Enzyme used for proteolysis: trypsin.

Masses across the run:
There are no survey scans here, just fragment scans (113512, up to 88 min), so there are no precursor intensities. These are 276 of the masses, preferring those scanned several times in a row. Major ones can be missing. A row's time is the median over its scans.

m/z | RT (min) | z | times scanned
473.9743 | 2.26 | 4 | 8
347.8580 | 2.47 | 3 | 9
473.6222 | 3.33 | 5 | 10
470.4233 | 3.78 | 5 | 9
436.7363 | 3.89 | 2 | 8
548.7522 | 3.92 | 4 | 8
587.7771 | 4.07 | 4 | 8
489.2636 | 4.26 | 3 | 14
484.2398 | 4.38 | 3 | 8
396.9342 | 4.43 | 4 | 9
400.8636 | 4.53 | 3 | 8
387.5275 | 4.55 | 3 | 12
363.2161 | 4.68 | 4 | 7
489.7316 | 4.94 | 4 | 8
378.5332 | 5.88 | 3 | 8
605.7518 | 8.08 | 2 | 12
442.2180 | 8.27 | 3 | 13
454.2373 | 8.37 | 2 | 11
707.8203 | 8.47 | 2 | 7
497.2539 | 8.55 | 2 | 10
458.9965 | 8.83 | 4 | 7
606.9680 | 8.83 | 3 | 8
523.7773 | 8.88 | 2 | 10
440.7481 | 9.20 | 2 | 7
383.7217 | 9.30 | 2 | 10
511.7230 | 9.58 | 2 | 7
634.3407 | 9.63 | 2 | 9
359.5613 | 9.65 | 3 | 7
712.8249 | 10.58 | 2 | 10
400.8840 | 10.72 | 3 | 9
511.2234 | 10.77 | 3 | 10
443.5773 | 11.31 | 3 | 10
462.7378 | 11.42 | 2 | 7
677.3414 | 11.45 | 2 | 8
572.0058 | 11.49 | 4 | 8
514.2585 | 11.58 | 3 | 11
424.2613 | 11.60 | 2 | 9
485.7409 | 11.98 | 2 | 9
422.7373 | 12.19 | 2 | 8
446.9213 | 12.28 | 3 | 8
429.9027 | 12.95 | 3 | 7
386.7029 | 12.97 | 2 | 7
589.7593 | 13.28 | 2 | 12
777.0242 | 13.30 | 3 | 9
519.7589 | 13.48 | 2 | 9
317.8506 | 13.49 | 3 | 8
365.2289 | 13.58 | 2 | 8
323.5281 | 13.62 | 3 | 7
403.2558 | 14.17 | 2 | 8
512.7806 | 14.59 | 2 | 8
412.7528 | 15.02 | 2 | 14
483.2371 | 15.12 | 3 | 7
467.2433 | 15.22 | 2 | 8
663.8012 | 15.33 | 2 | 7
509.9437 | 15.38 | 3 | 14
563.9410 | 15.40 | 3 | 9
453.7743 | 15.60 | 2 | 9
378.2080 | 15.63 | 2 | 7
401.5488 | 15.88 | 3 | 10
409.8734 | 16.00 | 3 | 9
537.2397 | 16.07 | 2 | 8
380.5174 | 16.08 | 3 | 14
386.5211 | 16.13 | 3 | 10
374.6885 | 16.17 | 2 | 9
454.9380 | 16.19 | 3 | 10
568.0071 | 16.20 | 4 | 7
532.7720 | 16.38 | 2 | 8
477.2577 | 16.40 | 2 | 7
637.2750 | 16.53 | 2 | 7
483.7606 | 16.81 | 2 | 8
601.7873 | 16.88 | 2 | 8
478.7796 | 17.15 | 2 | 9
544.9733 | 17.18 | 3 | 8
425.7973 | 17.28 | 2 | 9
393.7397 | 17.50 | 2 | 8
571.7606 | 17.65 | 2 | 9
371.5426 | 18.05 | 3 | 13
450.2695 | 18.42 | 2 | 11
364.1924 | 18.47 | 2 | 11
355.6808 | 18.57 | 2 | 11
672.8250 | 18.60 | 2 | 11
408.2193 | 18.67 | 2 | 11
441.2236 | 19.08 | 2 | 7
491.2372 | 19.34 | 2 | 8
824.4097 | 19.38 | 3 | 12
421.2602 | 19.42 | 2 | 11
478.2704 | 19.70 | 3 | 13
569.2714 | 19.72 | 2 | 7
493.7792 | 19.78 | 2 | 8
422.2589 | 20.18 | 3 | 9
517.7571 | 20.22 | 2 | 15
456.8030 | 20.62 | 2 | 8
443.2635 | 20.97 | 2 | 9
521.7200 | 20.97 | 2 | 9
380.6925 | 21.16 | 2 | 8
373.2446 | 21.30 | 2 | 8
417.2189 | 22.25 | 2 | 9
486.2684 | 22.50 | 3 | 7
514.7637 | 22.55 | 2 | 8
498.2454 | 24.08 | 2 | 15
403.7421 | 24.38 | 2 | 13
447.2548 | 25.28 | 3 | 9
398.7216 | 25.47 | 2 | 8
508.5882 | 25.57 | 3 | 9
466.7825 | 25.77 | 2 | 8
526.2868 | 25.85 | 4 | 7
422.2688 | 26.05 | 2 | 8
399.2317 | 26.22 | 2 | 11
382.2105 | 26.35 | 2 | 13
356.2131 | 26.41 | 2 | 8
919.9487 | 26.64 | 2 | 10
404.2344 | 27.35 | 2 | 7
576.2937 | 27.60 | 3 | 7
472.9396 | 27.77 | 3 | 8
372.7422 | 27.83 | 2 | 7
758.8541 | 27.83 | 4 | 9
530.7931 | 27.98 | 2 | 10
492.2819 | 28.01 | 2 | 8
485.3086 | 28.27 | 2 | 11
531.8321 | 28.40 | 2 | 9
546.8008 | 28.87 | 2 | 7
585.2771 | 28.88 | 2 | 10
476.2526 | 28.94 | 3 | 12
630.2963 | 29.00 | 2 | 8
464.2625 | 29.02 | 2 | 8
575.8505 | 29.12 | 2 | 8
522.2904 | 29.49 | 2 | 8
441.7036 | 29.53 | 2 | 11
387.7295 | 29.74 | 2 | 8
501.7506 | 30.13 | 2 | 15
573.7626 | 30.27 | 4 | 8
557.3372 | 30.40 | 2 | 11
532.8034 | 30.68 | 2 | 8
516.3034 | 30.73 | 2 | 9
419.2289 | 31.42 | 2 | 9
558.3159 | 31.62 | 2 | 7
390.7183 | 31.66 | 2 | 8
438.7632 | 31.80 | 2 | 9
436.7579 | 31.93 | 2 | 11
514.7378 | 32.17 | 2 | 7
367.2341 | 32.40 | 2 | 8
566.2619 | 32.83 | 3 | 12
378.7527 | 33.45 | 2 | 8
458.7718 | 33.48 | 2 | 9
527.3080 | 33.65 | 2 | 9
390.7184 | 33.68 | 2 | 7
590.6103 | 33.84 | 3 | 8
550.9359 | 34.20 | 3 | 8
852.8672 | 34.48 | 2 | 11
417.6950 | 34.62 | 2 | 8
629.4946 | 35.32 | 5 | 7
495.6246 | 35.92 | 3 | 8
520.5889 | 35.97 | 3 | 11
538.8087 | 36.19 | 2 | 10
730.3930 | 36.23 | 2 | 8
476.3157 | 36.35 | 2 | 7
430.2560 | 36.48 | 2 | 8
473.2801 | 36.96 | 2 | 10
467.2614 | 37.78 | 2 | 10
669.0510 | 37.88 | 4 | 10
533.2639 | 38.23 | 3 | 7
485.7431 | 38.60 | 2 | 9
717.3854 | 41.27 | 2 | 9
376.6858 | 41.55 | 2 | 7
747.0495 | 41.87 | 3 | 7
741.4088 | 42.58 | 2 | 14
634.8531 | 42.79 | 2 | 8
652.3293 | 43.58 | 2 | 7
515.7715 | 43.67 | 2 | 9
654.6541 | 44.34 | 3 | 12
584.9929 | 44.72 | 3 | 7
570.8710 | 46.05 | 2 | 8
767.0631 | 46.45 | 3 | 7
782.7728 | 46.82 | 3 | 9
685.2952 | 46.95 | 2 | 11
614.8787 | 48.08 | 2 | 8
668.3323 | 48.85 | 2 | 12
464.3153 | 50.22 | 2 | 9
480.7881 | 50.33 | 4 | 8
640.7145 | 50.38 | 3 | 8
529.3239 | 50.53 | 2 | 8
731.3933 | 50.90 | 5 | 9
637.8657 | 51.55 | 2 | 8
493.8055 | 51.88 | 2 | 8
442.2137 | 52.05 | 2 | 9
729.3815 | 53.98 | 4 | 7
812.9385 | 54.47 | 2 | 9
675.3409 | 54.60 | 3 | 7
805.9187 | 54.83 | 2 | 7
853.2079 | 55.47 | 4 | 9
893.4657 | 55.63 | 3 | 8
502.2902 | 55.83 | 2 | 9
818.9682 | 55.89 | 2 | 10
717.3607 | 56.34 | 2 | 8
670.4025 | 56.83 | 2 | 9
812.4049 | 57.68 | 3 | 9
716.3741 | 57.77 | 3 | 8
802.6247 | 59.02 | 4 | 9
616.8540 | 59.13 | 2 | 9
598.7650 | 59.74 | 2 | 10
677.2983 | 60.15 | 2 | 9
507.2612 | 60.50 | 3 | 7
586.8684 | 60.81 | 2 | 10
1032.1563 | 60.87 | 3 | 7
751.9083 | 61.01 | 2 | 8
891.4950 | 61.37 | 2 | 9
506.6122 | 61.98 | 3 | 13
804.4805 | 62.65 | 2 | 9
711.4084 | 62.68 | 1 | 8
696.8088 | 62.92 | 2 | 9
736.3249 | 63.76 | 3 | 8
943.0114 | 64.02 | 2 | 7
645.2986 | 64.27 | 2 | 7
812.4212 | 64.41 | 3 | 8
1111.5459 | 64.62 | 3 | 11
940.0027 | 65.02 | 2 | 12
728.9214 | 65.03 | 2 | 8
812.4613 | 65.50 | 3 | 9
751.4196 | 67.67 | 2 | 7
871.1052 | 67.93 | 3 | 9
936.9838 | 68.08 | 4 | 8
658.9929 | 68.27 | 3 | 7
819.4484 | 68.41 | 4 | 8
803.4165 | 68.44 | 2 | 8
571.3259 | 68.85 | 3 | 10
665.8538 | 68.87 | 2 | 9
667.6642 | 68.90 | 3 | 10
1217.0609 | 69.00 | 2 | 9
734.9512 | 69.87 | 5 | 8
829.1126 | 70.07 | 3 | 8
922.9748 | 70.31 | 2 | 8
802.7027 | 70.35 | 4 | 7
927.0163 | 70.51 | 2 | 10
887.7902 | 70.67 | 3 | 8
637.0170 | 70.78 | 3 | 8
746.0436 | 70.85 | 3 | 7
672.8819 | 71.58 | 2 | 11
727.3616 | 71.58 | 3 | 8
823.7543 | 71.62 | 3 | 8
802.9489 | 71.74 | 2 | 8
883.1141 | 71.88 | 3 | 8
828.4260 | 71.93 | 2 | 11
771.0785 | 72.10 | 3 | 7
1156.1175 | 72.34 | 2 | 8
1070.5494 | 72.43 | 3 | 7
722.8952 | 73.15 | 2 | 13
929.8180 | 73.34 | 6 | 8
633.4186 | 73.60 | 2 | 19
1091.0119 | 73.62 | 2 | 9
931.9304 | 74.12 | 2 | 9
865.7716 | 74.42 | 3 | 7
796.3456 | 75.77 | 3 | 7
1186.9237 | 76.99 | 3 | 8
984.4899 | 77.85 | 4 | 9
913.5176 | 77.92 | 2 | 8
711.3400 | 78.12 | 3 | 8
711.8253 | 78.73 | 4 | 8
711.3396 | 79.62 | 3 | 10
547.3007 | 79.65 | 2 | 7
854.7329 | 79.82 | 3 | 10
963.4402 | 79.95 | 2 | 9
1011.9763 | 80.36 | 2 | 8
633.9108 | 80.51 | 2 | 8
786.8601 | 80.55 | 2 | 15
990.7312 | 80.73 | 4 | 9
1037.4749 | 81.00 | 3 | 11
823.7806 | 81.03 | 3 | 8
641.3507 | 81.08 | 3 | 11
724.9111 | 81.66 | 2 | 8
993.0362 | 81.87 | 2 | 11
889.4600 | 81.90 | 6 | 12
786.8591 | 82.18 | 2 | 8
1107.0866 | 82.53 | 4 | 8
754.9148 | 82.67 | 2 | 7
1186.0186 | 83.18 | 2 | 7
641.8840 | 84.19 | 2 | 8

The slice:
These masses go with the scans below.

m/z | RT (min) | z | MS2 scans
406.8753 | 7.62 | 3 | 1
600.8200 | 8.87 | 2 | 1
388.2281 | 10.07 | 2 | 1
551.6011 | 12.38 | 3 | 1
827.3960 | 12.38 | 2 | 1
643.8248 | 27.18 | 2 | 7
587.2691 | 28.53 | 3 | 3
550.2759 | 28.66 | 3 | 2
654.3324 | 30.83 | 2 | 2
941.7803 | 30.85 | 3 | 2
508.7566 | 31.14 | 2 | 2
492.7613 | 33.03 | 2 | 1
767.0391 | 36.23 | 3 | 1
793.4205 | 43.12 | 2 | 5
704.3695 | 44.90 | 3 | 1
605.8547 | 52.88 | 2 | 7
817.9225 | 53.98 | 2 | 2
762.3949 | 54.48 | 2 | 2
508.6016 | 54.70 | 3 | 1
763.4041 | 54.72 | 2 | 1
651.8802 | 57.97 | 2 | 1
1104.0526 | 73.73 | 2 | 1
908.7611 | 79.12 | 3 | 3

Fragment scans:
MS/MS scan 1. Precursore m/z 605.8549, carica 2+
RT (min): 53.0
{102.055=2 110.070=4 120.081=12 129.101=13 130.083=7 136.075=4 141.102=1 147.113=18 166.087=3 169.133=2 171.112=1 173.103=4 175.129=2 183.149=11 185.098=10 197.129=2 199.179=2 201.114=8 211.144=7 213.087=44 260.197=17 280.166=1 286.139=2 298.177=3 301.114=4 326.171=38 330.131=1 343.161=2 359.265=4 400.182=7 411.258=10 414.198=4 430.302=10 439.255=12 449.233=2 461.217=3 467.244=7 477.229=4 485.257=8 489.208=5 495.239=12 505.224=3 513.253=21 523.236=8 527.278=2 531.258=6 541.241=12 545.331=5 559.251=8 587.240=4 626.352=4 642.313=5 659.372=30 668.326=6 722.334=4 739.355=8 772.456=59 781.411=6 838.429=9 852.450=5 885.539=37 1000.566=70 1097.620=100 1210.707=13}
Assignments: 147.113 -> y(1) +K, 260.197 -> y(2) +L, 359.265 -> y(3) +V, 430.302 -> y(4) +A, 545.331 -> y(5) +D, 659.372 -> y(6) +N, 772.456 -> y(7) +L, 885.539 -> y(8) +I, 1000.566 -> y(9) +D, 1097.620 -> y(10) +P, 211.144 -> b(2) +LP, 326.171 -> b(3) +D, 439.255 -> b(4) +I, 781.411 -> b(7) +LND, 852.450 -> b(8) +A, 129.101 -> y(1)-H2O, 183.149 -> a(2), 298.177 -> a(3), 411.258 -> a(4), 1210.707 -> parent, 171.112 -> internal AV, 213.087 -> internal PD, 286.139 -> internal DAV, 301.114 -> internal NDA, 343.161 -> internal LND, 400.182 -> internal NDAV, 414.198 -> internal LNDA, 668.326 -> internal PDILND
Best hit: LPDILNDAVLK
Reliability: 99%

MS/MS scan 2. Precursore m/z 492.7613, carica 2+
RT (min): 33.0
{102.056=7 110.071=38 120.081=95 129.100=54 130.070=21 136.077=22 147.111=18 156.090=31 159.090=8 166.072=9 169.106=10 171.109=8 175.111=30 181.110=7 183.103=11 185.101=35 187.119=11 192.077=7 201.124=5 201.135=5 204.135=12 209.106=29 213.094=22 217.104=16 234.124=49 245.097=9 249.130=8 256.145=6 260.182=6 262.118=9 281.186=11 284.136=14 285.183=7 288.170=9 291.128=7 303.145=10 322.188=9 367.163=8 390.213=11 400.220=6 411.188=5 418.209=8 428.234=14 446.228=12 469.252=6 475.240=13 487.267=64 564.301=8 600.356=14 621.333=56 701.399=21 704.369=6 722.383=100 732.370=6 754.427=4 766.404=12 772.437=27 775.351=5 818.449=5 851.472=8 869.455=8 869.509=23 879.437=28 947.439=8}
Assignments: 147.111 -> y(1) +K, 204.135 -> y(2) +G, 390.213 -> y(3) +W, 487.267 -> y(4) +P, 600.356 -> y(5) +L, 701.399 -> y(6) +T, 772.437 -> y(7) +A, 754.427 -> y(7)-H2O, 851.472 -> y(8)-H2O, 367.163 -> b(4)-H2O, 159.090 -> W immonium
Best hit: DPATLPWGK
Reliability: 99%

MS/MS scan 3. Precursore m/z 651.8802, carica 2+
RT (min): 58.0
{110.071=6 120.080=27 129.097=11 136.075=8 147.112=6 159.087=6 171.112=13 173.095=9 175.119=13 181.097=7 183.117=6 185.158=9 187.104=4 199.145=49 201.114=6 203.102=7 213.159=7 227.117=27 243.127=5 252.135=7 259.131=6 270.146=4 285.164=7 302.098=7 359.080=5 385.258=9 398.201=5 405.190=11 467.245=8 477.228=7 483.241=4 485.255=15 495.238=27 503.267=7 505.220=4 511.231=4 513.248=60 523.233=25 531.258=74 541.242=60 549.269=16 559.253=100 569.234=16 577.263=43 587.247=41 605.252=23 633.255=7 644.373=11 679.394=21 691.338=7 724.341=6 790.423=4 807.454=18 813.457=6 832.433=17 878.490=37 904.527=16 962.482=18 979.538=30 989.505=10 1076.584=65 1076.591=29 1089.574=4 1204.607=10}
Assignments: 175.119 -> y(1) +R, 385.258 -> y(3) +PL, 679.394 -> y(5) +FF, 807.454 -> y(6) +Q, 878.490 -> y(7) +A, 979.538 -> y(8) +T, 1076.591 -> y(9) +P, 790.423 -> y(6)-NH3, 120.080 -> F immonium
Best hit: LIPTAQFFPLR
Reliability: 99%

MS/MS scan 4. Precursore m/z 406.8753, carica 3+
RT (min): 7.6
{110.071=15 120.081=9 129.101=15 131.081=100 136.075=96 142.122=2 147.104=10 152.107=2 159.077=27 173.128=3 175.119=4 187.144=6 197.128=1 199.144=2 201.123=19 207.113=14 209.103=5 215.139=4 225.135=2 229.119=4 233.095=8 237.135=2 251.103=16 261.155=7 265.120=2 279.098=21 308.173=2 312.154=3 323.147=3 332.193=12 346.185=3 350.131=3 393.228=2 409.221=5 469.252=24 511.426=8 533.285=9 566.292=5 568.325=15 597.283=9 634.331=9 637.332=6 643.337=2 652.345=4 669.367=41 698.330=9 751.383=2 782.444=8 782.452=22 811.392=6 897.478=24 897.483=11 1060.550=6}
Assignments: 261.155 -> y(2) +NK, 131.081 -> y(2)(2+), 332.193 -> y(3) +A, 469.252 -> y(4) +H, 568.325 -> y(5) +V, 669.367 -> y(6) +T, 782.452 -> y(7) +L, 897.478 -> y(8) +D, 1060.550 -> y(9) +Y, 566.292 -> y(10)(2+) +A, 159.077 -> b(2) +SA, 129.101 -> y(1)-H2O, 652.345 -> y(6)-NH3, 173.128 -> internal TV-CO, 187.144 -> internal LT-CO, 197.128 -> internal LT-H2O, 201.123 -> internal TV, 209.103 -> internal HA, 215.139 -> internal LT, 229.119 -> internal DL, 237.135 -> internal VH, 251.103 -> internal YD-CO, 279.098 -> internal YD, 308.173 -> internal VHA, 323.147 -> internal HAN, 409.221 -> internal TVHA, 110.071 -> H immonium, 136.075 -> Y immonium
Best hit: SAYDLTVHANK
Reliability: 99%

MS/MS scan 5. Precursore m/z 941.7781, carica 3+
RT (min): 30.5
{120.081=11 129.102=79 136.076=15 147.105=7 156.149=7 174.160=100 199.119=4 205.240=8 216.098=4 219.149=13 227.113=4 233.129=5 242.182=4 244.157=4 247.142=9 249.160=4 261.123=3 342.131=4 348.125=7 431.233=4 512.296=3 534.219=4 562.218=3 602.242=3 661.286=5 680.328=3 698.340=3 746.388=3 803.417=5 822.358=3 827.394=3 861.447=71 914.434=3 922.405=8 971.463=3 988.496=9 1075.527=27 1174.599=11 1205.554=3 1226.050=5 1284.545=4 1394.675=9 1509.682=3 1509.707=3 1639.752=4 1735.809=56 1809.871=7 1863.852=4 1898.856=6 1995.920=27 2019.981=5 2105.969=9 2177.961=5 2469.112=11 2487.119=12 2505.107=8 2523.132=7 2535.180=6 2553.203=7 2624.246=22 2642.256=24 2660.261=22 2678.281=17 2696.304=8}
Assignments: 512.296 -> y(4), 746.388 -> y(6) +YA, 803.417 -> y(7) +G, 988.496 -> y(9) +QG, 1075.527 -> y(10) +S, 1174.599 -> y(11) +V, 1394.675 -> y(13) +GY, 1509.707 -> y(14) +D, 1735.809 -> y(16) +PE, 1898.856 -> y(17) +Y, 1995.920 -> y(18) +P, 247.142 -> b(2) +FV, 827.394 -> b(7), 971.463 -> y(9)-NH3, 2105.969 -> y(19)-H2O, 431.233 -> b(4)-H2O, 219.149 -> a(2), 342.131 -> internal PED, 562.218 -> internal PEDGY, 602.242 -> internal PYPED, 661.286 -> internal PEDGYV, 120.081 -> F immonium, 136.076 -> Y immonium
Best hit: FVTTYSQPYPEDGYVSQGGYASHIR picked at isotope +1
Reliability: 99%

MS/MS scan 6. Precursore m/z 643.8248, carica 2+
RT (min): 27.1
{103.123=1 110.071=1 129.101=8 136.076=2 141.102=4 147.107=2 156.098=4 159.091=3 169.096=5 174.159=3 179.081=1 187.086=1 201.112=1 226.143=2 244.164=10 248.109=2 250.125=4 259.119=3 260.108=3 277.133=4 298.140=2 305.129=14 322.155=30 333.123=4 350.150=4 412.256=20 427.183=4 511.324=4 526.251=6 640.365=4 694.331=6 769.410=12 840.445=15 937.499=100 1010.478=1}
Assignments: 244.164 -> y(2) +PK, 412.256 -> y(4) +PA, 511.324 -> y(5) +V, 640.365 -> y(6) +E, 769.410 -> y(7) +E, 840.445 -> y(8) +A, 937.499 -> y(9) +P, 350.150 -> b(2) +WY, 129.101 -> y(1)-H2O, 322.155 -> a(2), 141.102 -> internal PA-CO, 169.096 -> internal PA, 298.140 -> internal PAE, 427.183 -> internal PAEE, 526.251 -> internal PAEEV, 136.076 -> Y immonium, 159.091 -> W immonium
Best hit: WYPAEEVPAPK
Reliability: 99%

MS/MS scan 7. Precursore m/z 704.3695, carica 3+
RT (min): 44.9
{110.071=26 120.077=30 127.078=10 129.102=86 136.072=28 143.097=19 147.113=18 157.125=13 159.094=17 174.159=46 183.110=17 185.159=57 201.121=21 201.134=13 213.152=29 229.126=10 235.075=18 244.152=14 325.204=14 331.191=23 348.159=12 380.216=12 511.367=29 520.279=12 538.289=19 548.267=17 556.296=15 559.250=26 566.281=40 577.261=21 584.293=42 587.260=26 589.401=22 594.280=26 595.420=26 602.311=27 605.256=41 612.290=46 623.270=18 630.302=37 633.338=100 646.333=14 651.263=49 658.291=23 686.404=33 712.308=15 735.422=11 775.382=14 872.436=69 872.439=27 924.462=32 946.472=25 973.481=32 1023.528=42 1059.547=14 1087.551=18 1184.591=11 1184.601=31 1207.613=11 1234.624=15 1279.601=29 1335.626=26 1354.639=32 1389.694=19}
Assignments: 147.113 -> y(1) +K, 646.333 -> y(6), 775.382 -> y(7) +E, 872.436 -> y(8) +P, 973.481 -> y(9) +T, 924.462 -> b(8), 1023.528 -> b(9) +V, 129.102 -> y(1)-H2O, 331.191 -> b(6)-H2O(2+), 110.071 -> H immonium
Best hit: LVEVTHMNVLTPEEALGEK picked at isotope +2
Reliability: 90%

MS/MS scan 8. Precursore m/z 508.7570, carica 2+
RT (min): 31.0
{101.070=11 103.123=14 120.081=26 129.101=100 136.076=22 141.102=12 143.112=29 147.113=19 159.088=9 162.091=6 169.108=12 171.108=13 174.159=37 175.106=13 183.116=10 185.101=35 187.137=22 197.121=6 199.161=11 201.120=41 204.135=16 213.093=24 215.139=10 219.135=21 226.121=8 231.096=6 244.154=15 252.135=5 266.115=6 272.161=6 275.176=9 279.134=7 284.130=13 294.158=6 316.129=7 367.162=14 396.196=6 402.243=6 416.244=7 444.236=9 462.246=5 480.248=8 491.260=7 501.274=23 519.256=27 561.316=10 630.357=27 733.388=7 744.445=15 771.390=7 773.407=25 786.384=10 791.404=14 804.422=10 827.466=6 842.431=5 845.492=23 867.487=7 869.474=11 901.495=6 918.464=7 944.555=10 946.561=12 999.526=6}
Assignments: 147.113 -> y(1) +K, 204.135 -> y(2) +G, 519.256 -> y(4) +PW[Dioxidation], 733.388 -> y(6) +TL, 804.422 -> y(7) +A, 129.101 -> y(1)-H2O, 266.115 -> b(3)-H2O, 367.162 -> b(4)-H2O, 480.248 -> b(5)-H2O
Best hit: DPATLPW[Dioxidation]GK
Reliability: 40%

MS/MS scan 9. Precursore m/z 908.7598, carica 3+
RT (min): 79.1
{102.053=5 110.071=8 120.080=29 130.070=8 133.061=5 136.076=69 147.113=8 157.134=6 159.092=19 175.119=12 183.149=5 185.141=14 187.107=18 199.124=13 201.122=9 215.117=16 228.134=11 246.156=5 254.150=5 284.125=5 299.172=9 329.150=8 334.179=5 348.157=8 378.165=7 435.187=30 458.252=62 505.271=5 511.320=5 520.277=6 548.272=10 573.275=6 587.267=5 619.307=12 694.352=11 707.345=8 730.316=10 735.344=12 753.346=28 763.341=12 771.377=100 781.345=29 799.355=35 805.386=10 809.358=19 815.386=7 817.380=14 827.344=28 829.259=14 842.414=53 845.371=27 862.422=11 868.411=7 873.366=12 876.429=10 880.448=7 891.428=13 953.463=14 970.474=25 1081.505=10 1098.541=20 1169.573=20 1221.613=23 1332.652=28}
Assignments: none made
Best hit: unknown
Seems to contain ions of: DVYGIAWASNWQYAQQAPTDPWR, 3+, precursor 908.43. Ions: 175.119 -> y(1), 378.165 -> b(3), 435.187 -> b(4), 458.252 -> y(3), 548.272 -> b(5), 573.275 -> y(4), 619.307 -> b(6), 771.377 -> y(6), 805.386 -> b(7), 842.414 -> y(7), 876.429 -> b(8), 970.474 -> y(8), 1169.573 -> y(10)

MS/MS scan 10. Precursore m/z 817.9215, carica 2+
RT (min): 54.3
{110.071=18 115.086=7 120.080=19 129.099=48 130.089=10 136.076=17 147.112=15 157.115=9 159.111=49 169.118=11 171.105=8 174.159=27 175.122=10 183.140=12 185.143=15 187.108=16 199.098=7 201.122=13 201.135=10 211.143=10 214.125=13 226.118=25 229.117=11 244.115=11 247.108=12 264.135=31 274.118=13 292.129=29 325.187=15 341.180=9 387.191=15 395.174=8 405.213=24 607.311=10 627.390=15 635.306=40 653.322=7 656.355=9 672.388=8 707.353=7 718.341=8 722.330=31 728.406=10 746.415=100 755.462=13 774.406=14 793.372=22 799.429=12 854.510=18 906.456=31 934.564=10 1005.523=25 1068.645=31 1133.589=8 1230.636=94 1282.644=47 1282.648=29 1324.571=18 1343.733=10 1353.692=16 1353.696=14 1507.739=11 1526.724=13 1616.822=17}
Assignments: 147.112 -> y(1) +K, 635.306 -> y(5), 722.330 -> y(6) +S, 793.372 -> y(7) +A, 906.456 -> y(8) +L, 1005.523 -> y(9) +V, 1133.589 -> y(10) +Q, 1230.636 -> y(11) +P, 1343.733 -> y(12) +L, 292.129 -> b(2) +QY, 405.213 -> b(3) +L, 607.311 -> y(11)-NH3(2+), 274.118 -> b(2)-H2O, 264.135 -> a(2), 325.187 -> internal PQV, 120.080 -> F immonium, 136.076 -> Y immonium
Best hit: QYLPQVLASPFEDK
Reliability: 99%

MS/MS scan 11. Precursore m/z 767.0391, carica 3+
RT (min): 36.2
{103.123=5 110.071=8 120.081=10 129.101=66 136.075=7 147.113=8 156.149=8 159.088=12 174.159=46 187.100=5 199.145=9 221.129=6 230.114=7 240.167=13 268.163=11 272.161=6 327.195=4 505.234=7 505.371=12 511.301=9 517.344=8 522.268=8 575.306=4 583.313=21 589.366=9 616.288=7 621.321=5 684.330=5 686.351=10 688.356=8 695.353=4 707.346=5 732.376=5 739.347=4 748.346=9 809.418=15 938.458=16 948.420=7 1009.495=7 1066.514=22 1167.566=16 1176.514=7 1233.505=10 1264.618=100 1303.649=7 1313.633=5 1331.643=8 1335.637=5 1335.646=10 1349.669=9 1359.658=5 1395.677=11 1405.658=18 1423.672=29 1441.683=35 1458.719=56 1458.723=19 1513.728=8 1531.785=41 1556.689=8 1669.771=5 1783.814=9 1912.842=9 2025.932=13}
Assignments: 147.113 -> y(1) +K, 732.376 -> y(6), 1556.689 -> y(14), 1669.771 -> y(15) +L, 1783.814 -> y(16) +N, 1912.842 -> y(17) +E, 2025.932 -> y(18) +L, 272.161 -> b(3) +SAI, 1349.669 -> b(13), 129.101 -> y(1)-H2O, 948.420 -> y(17)-NH3(2+), 1331.643 -> b(13)-H2O, 110.071 -> H immonium, 120.081 -> F immonium
Best hit: SAILENLGGNHENTDIGHFMK picked at isotope +2
Reliability: 75%

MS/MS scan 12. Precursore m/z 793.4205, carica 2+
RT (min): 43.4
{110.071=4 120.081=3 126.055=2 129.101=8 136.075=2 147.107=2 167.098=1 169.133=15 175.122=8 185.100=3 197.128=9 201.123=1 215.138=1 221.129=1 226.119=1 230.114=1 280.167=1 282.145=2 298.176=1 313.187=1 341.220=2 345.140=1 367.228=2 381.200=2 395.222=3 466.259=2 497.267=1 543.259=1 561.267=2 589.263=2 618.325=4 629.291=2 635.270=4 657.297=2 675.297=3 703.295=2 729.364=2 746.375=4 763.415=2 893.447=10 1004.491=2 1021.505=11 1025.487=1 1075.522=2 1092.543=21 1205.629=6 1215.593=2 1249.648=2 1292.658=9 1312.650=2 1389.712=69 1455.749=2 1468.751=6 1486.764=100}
Assignments: 618.325 -> y(5), 746.375 -> y(6) +Q, 893.447 -> y(7) +F, 1021.505 -> y(8) +Q, 1092.543 -> y(9) +A, 1205.629 -> y(10) +I, 1292.658 -> y(11) +S, 1389.712 -> y(12) +P, 1486.764 -> y(13) +P, 197.128 -> b(2) +VP, 1075.522 -> y(9)-NH3, 1468.751 -> y(13)-H2O, 169.133 -> a(2), 201.123 -> internal SI, 215.138 -> internal TL, 280.167 -> internal PSI-H2O, 282.145 -> internal PPS, 298.176 -> internal PSI, 313.187 -> internal IAQ, 120.081 -> F immonium
Best hit: VPPSIAQFQNTLDR
Reliability: 99%

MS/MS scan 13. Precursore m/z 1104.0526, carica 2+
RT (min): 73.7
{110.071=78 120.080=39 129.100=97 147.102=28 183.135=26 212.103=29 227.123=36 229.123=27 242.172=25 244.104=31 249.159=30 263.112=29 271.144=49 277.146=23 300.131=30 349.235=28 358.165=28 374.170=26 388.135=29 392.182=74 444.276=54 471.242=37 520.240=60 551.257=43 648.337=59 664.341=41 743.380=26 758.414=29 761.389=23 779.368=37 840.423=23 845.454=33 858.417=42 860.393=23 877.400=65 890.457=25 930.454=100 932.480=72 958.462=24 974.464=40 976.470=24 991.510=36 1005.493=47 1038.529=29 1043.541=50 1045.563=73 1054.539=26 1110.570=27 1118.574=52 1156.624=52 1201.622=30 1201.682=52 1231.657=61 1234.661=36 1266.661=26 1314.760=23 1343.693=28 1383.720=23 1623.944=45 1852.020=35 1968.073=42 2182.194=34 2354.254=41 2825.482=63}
Assignments: 520.240 -> y(5), 648.337 -> y(6) +K, 890.457 -> y(8) +EL, 1005.493 -> y(9) +D, 1118.574 -> y(10) +I, 1231.657 -> y(11) +L, 392.182 -> b(3) +IYD, 877.400 -> b(7), 976.470 -> b(8) +V, 374.170 -> b(3)-H2O, 958.462 -> b(8)-H2O, 249.159 -> a(2), 471.242 -> internal LIDE, 120.080 -> F immonium
Best hit: IYDLENEVLIDELKPEFAG
Reliability: 90%

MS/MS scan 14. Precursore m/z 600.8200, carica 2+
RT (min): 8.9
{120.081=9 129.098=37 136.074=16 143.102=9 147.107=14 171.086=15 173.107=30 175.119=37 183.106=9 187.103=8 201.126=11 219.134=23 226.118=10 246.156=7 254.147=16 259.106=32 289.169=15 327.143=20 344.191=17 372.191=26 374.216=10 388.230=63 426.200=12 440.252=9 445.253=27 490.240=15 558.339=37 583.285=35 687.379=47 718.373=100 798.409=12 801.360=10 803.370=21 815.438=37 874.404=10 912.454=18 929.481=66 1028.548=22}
Assignments: 175.119 -> y(1) +R, 246.156 -> y(2) +A, 374.216 -> y(3) +Q, 445.253 -> y(4) +A, 558.339 -> y(5) +L, 687.379 -> y(6) +E, 344.191 -> y(6)(2+), 815.438 -> y(7) +Q, 929.481 -> y(8) +N, 1028.548 -> y(9) +V, 798.409 -> y(7)-NH3, 912.454 -> y(8)-NH3, 254.147 -> b(3)-H2O
Best hit: ATVNQELAQAR
Reliability: 99%

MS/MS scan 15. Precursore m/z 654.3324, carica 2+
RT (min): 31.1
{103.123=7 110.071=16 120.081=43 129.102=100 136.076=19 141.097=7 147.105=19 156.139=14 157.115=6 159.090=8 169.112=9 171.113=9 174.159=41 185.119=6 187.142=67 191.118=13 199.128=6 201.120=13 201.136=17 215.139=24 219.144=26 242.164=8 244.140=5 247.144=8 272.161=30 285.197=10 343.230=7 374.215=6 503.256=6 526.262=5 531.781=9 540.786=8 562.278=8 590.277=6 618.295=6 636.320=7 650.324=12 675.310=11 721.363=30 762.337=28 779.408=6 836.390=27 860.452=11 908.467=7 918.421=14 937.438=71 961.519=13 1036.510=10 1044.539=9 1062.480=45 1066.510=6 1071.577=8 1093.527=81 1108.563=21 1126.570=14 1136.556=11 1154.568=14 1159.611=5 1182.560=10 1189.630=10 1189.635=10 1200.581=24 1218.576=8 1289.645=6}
Assignments: 374.215 -> y(3) +QAR, 503.256 -> y(4) +E, 650.324 -> y(5) +F, 721.363 -> y(6) +A, 836.390 -> y(7) +D, 937.438 -> y(8) +T, 1036.510 -> y(9) +V, 1093.527 -> y(10) +G, 215.139 -> b(2) +TL, 272.161 -> b(3) +G, 187.142 -> a(2), 120.081 -> F immonium
Best hit: TLGVTDAFEQAR
Reliability: 99%

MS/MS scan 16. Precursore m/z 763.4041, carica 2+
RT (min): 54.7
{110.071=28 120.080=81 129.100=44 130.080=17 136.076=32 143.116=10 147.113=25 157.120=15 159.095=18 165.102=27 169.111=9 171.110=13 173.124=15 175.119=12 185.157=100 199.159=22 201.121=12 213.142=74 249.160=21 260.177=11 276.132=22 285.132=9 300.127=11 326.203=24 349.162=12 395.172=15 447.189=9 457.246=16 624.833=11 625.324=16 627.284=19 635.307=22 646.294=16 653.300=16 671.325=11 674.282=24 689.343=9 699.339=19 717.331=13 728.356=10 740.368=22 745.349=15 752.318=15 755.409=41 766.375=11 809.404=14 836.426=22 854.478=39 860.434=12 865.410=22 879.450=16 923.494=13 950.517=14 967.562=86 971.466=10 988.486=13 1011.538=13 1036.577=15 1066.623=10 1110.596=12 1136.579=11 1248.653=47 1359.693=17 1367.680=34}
Assignments: 147.113 -> y(1) +K, 836.426 -> y(6), 276.132 -> b(2) +FQ, 988.486 -> b(8), 1248.653 -> b(10) +FI, 624.833 -> b(10)(2+), 689.343 -> b(11)(2+) +E, 971.466 -> b(8)-NH3, 110.071 -> H immonium, 120.080 -> F immonium, 136.076 -> Y immonium
Best hit: FQADLIHYFIEK picked at isotope +2
Reliability: 40%

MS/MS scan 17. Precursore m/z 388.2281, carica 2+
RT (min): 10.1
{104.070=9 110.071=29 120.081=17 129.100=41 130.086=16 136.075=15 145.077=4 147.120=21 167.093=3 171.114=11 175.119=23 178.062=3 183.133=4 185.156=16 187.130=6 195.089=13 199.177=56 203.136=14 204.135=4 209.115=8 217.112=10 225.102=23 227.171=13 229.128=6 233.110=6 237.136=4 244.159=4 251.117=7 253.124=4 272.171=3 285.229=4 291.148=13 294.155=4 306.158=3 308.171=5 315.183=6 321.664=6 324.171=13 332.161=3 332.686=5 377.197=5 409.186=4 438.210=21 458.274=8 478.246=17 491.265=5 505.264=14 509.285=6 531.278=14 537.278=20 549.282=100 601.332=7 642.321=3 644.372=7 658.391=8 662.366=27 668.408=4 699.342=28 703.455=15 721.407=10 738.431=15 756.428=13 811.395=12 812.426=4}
Assignments: 175.119 -> y(1) +R, 377.197 -> y(3) +MA, 478.246 -> y(4) +T, 549.282 -> y(5) +A, 662.366 -> y(6) +L, 601.332 -> b(6), 229.128 -> y(2)-NH3
Best hit: LLATMAR
Reliability: 98%

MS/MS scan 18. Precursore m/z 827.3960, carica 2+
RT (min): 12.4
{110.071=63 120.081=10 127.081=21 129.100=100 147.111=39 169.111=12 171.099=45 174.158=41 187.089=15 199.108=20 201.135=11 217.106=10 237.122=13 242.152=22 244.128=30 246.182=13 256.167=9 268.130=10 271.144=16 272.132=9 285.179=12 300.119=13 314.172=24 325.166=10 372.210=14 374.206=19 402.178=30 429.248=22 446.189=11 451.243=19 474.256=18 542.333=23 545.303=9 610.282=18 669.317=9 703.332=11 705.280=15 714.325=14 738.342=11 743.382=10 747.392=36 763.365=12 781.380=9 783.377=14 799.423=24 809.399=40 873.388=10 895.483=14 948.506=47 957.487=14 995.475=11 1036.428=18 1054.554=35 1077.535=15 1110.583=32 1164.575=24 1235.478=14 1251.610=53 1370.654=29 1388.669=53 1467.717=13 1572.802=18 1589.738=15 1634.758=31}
Assignments: 147.111 -> y(1) +K, 246.182 -> y(2) +V, 948.506 -> y(8), 1077.535 -> y(9) +E, 1164.575 -> y(10) +S, 1251.610 -> y(11) +S, 1388.669 -> y(12) +H, 402.178 -> b(3) +TYH, 705.280 -> b(6) +SSE, 873.388 -> b(8) +PA, 1036.428 -> b(9) +Y, 1370.654 -> y(12)-H2O, 237.122 -> a(2), 703.332 -> internal PAYIEE, 110.071 -> H immonium
Best hit: TYHSSEPAYIEEVK picked at isotope +1
Reliability: 99%

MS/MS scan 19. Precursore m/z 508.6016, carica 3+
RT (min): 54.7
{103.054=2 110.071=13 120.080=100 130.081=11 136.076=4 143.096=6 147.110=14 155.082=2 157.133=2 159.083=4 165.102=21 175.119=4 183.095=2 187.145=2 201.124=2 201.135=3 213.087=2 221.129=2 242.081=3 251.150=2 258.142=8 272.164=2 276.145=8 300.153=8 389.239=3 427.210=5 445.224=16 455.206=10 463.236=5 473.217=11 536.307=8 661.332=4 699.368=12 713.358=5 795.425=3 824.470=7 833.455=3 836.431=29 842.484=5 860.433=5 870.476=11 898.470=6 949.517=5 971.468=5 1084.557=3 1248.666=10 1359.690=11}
Assignments: 389.239 -> y(3) +IEK, 536.307 -> y(4) +F, 699.368 -> y(5) +Y, 836.431 -> y(6) +H, 949.517 -> y(7) +I, 258.142 -> y(2)-H2O, 971.468 -> b(8)-NH3, 1359.690 -> b(11)-H2O, 251.150 -> internal IH, 300.153 -> internal ADL, 110.071 -> H immonium, 120.080 -> F immonium, 136.076 -> Y immonium
Best hit: FQADLIHYFIEK
Reliability: 99%

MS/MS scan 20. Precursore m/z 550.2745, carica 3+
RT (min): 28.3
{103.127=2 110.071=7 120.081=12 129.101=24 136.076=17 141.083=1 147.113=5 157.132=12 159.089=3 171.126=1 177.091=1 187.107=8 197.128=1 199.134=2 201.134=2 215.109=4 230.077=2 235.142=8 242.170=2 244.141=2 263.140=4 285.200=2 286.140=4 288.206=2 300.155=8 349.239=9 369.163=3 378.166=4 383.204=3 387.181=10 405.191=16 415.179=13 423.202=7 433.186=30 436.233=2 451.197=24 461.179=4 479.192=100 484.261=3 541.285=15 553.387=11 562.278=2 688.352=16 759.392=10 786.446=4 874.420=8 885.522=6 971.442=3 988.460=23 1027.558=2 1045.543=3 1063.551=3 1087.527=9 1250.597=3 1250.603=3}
Assignments: 484.261 -> y(4), 541.285 -> y(5) +G, 688.352 -> y(6) +F, 759.392 -> y(7) +A, 874.420 -> y(8) +D, 988.460 -> y(9) +N, 1087.527 -> y(10) +V, 1250.597 -> y(11) +Y, 300.155 -> b(3) +LAD, 562.278 -> b(5) +VY, 971.442 -> y(9)-NH3, 157.132 -> a(2), 286.140 -> internal ADV, 378.166 -> internal DVY, 110.071 -> H immonium, 120.081 -> F immonium, 136.076 -> Y immonium
Best hit: LADVYVNDAFGTAHR
Reliability: 99%

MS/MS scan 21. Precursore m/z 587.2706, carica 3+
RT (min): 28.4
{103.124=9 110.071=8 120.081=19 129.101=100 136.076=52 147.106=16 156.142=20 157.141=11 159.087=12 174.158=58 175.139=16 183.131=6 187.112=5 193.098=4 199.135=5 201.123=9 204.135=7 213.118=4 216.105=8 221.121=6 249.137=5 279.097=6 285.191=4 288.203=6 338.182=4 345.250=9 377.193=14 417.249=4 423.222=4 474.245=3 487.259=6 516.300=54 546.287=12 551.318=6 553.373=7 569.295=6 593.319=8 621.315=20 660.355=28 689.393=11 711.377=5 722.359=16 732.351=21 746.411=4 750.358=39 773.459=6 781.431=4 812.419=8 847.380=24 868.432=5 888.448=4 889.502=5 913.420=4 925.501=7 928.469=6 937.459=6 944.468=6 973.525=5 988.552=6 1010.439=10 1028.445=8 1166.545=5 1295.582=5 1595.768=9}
Assignments: 288.203 -> y(2) +LR, 417.249 -> y(3) +E, 546.287 -> y(4) +E, 732.351 -> y(6) +AD, 847.380 -> y(7) +D, 1010.439 -> y(8) +Y, 377.193 -> b(3) +RYG, 474.245 -> b(4) +P, 621.315 -> b(5) +F, 750.358 -> b(6) +E, 913.420 -> b(7) +Y, 1028.445 -> b(8) +D, 593.319 -> a(5), 722.359 -> a(6), 120.081 -> F immonium, 136.076 -> Y immonium
Best hit: RYGPFEYDADEELR
Reliability: 99%

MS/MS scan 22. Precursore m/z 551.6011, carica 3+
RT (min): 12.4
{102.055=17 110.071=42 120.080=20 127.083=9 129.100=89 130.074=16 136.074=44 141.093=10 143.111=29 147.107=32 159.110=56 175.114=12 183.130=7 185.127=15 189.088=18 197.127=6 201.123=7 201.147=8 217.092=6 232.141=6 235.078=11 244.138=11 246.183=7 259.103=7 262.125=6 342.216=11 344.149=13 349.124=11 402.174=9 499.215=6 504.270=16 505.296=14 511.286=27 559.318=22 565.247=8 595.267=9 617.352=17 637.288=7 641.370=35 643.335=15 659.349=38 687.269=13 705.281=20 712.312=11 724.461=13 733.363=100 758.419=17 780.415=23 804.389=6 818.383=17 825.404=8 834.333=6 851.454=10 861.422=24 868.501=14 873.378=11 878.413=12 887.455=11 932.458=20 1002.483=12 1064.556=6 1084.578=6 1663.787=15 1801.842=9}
Assignments: 246.183 -> y(2) +VK, 504.270 -> y(4) +EE, 617.352 -> y(5) +I, 780.415 -> y(6) +Y, 851.454 -> y(7) +A, 402.174 -> b(3) +TYH, 705.281 -> b(6) +SSE, 873.378 -> b(8) +PA, 687.269 -> b(6)-H2O, 102.055 -> E immonium, 110.071 -> H immonium, 136.074 -> Y immonium
Best hit: TYHSSEPAYIEEVK
Reliability: 90%
Likely interfering peptide: VDEVGGEALGR, 2+, precursor 551.28. Ions: 232.141 -> y(2), 344.149 -> b(3), 659.349 -> y(7), 758.419 -> y(8), 887.455 -> y(9), 1002.483 -> y(10)

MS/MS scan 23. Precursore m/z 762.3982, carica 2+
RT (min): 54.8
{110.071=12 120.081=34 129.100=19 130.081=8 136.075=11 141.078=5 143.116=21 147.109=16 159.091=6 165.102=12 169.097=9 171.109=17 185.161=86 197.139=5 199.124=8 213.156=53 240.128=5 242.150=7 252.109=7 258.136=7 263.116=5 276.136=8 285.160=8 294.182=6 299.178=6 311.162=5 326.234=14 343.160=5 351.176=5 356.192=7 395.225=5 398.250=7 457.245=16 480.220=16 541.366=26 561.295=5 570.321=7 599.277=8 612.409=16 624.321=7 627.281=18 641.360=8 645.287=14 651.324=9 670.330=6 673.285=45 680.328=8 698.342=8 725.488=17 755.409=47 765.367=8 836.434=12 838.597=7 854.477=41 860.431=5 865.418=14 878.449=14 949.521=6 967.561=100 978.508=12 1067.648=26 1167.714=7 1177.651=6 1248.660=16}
Assignments: 836.434 -> y(6), 949.521 -> y(7) +I, 276.136 -> b(2) +FQ, 1248.660 -> b(10), 680.328 -> b(11)-H2O(2+), 110.071 -> H immonium, 120.081 -> F immonium, 136.075 -> Y immonium
Best hit: FQADLIHYFIEK
Reliability: 55%

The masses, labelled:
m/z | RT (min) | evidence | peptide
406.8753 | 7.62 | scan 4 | SAYDLTVHANK
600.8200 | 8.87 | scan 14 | ATVNQELAQAR
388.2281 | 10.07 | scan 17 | LLATMAR
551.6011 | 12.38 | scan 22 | TYHSSEPAYIEEVK
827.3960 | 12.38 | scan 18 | TYHSSEPAYIEEVK picked at isotope +1
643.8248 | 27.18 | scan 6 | WYPAEEVPAPK
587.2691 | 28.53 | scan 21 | RYGPFEYDADEELR
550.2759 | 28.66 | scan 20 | LADVYVNDAFGTAHR
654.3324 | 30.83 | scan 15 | TLGVTDAFEQAR
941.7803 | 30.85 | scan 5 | FVTTYSQPYPEDGYVSQGGYASHIR picked at isotope +1
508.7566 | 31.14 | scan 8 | DPATLPW[Dioxidation]GK (only a guess)
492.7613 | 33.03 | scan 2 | DPATLPWGK
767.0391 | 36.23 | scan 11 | SAILENLGGNHENTDIGHFMK picked at isotope +2 (uncertain)
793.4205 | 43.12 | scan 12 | VPPSIAQFQNTLDR
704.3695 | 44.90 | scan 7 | LVEVTHMNVLTPEEALGEK picked at isotope +2
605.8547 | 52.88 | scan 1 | LPDILNDAVLK
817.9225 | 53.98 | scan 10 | QYLPQVLASPFEDK
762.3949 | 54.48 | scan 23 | FQADLIHYFIEK (uncertain)
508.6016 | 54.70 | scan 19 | FQADLIHYFIEK
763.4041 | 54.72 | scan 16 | FQADLIHYFIEK picked at isotope +2 (only a guess)
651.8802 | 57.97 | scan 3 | LIPTAQFFPLR
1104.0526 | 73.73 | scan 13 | IYDLENEVLIDELKPEFAG
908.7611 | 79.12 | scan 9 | unknown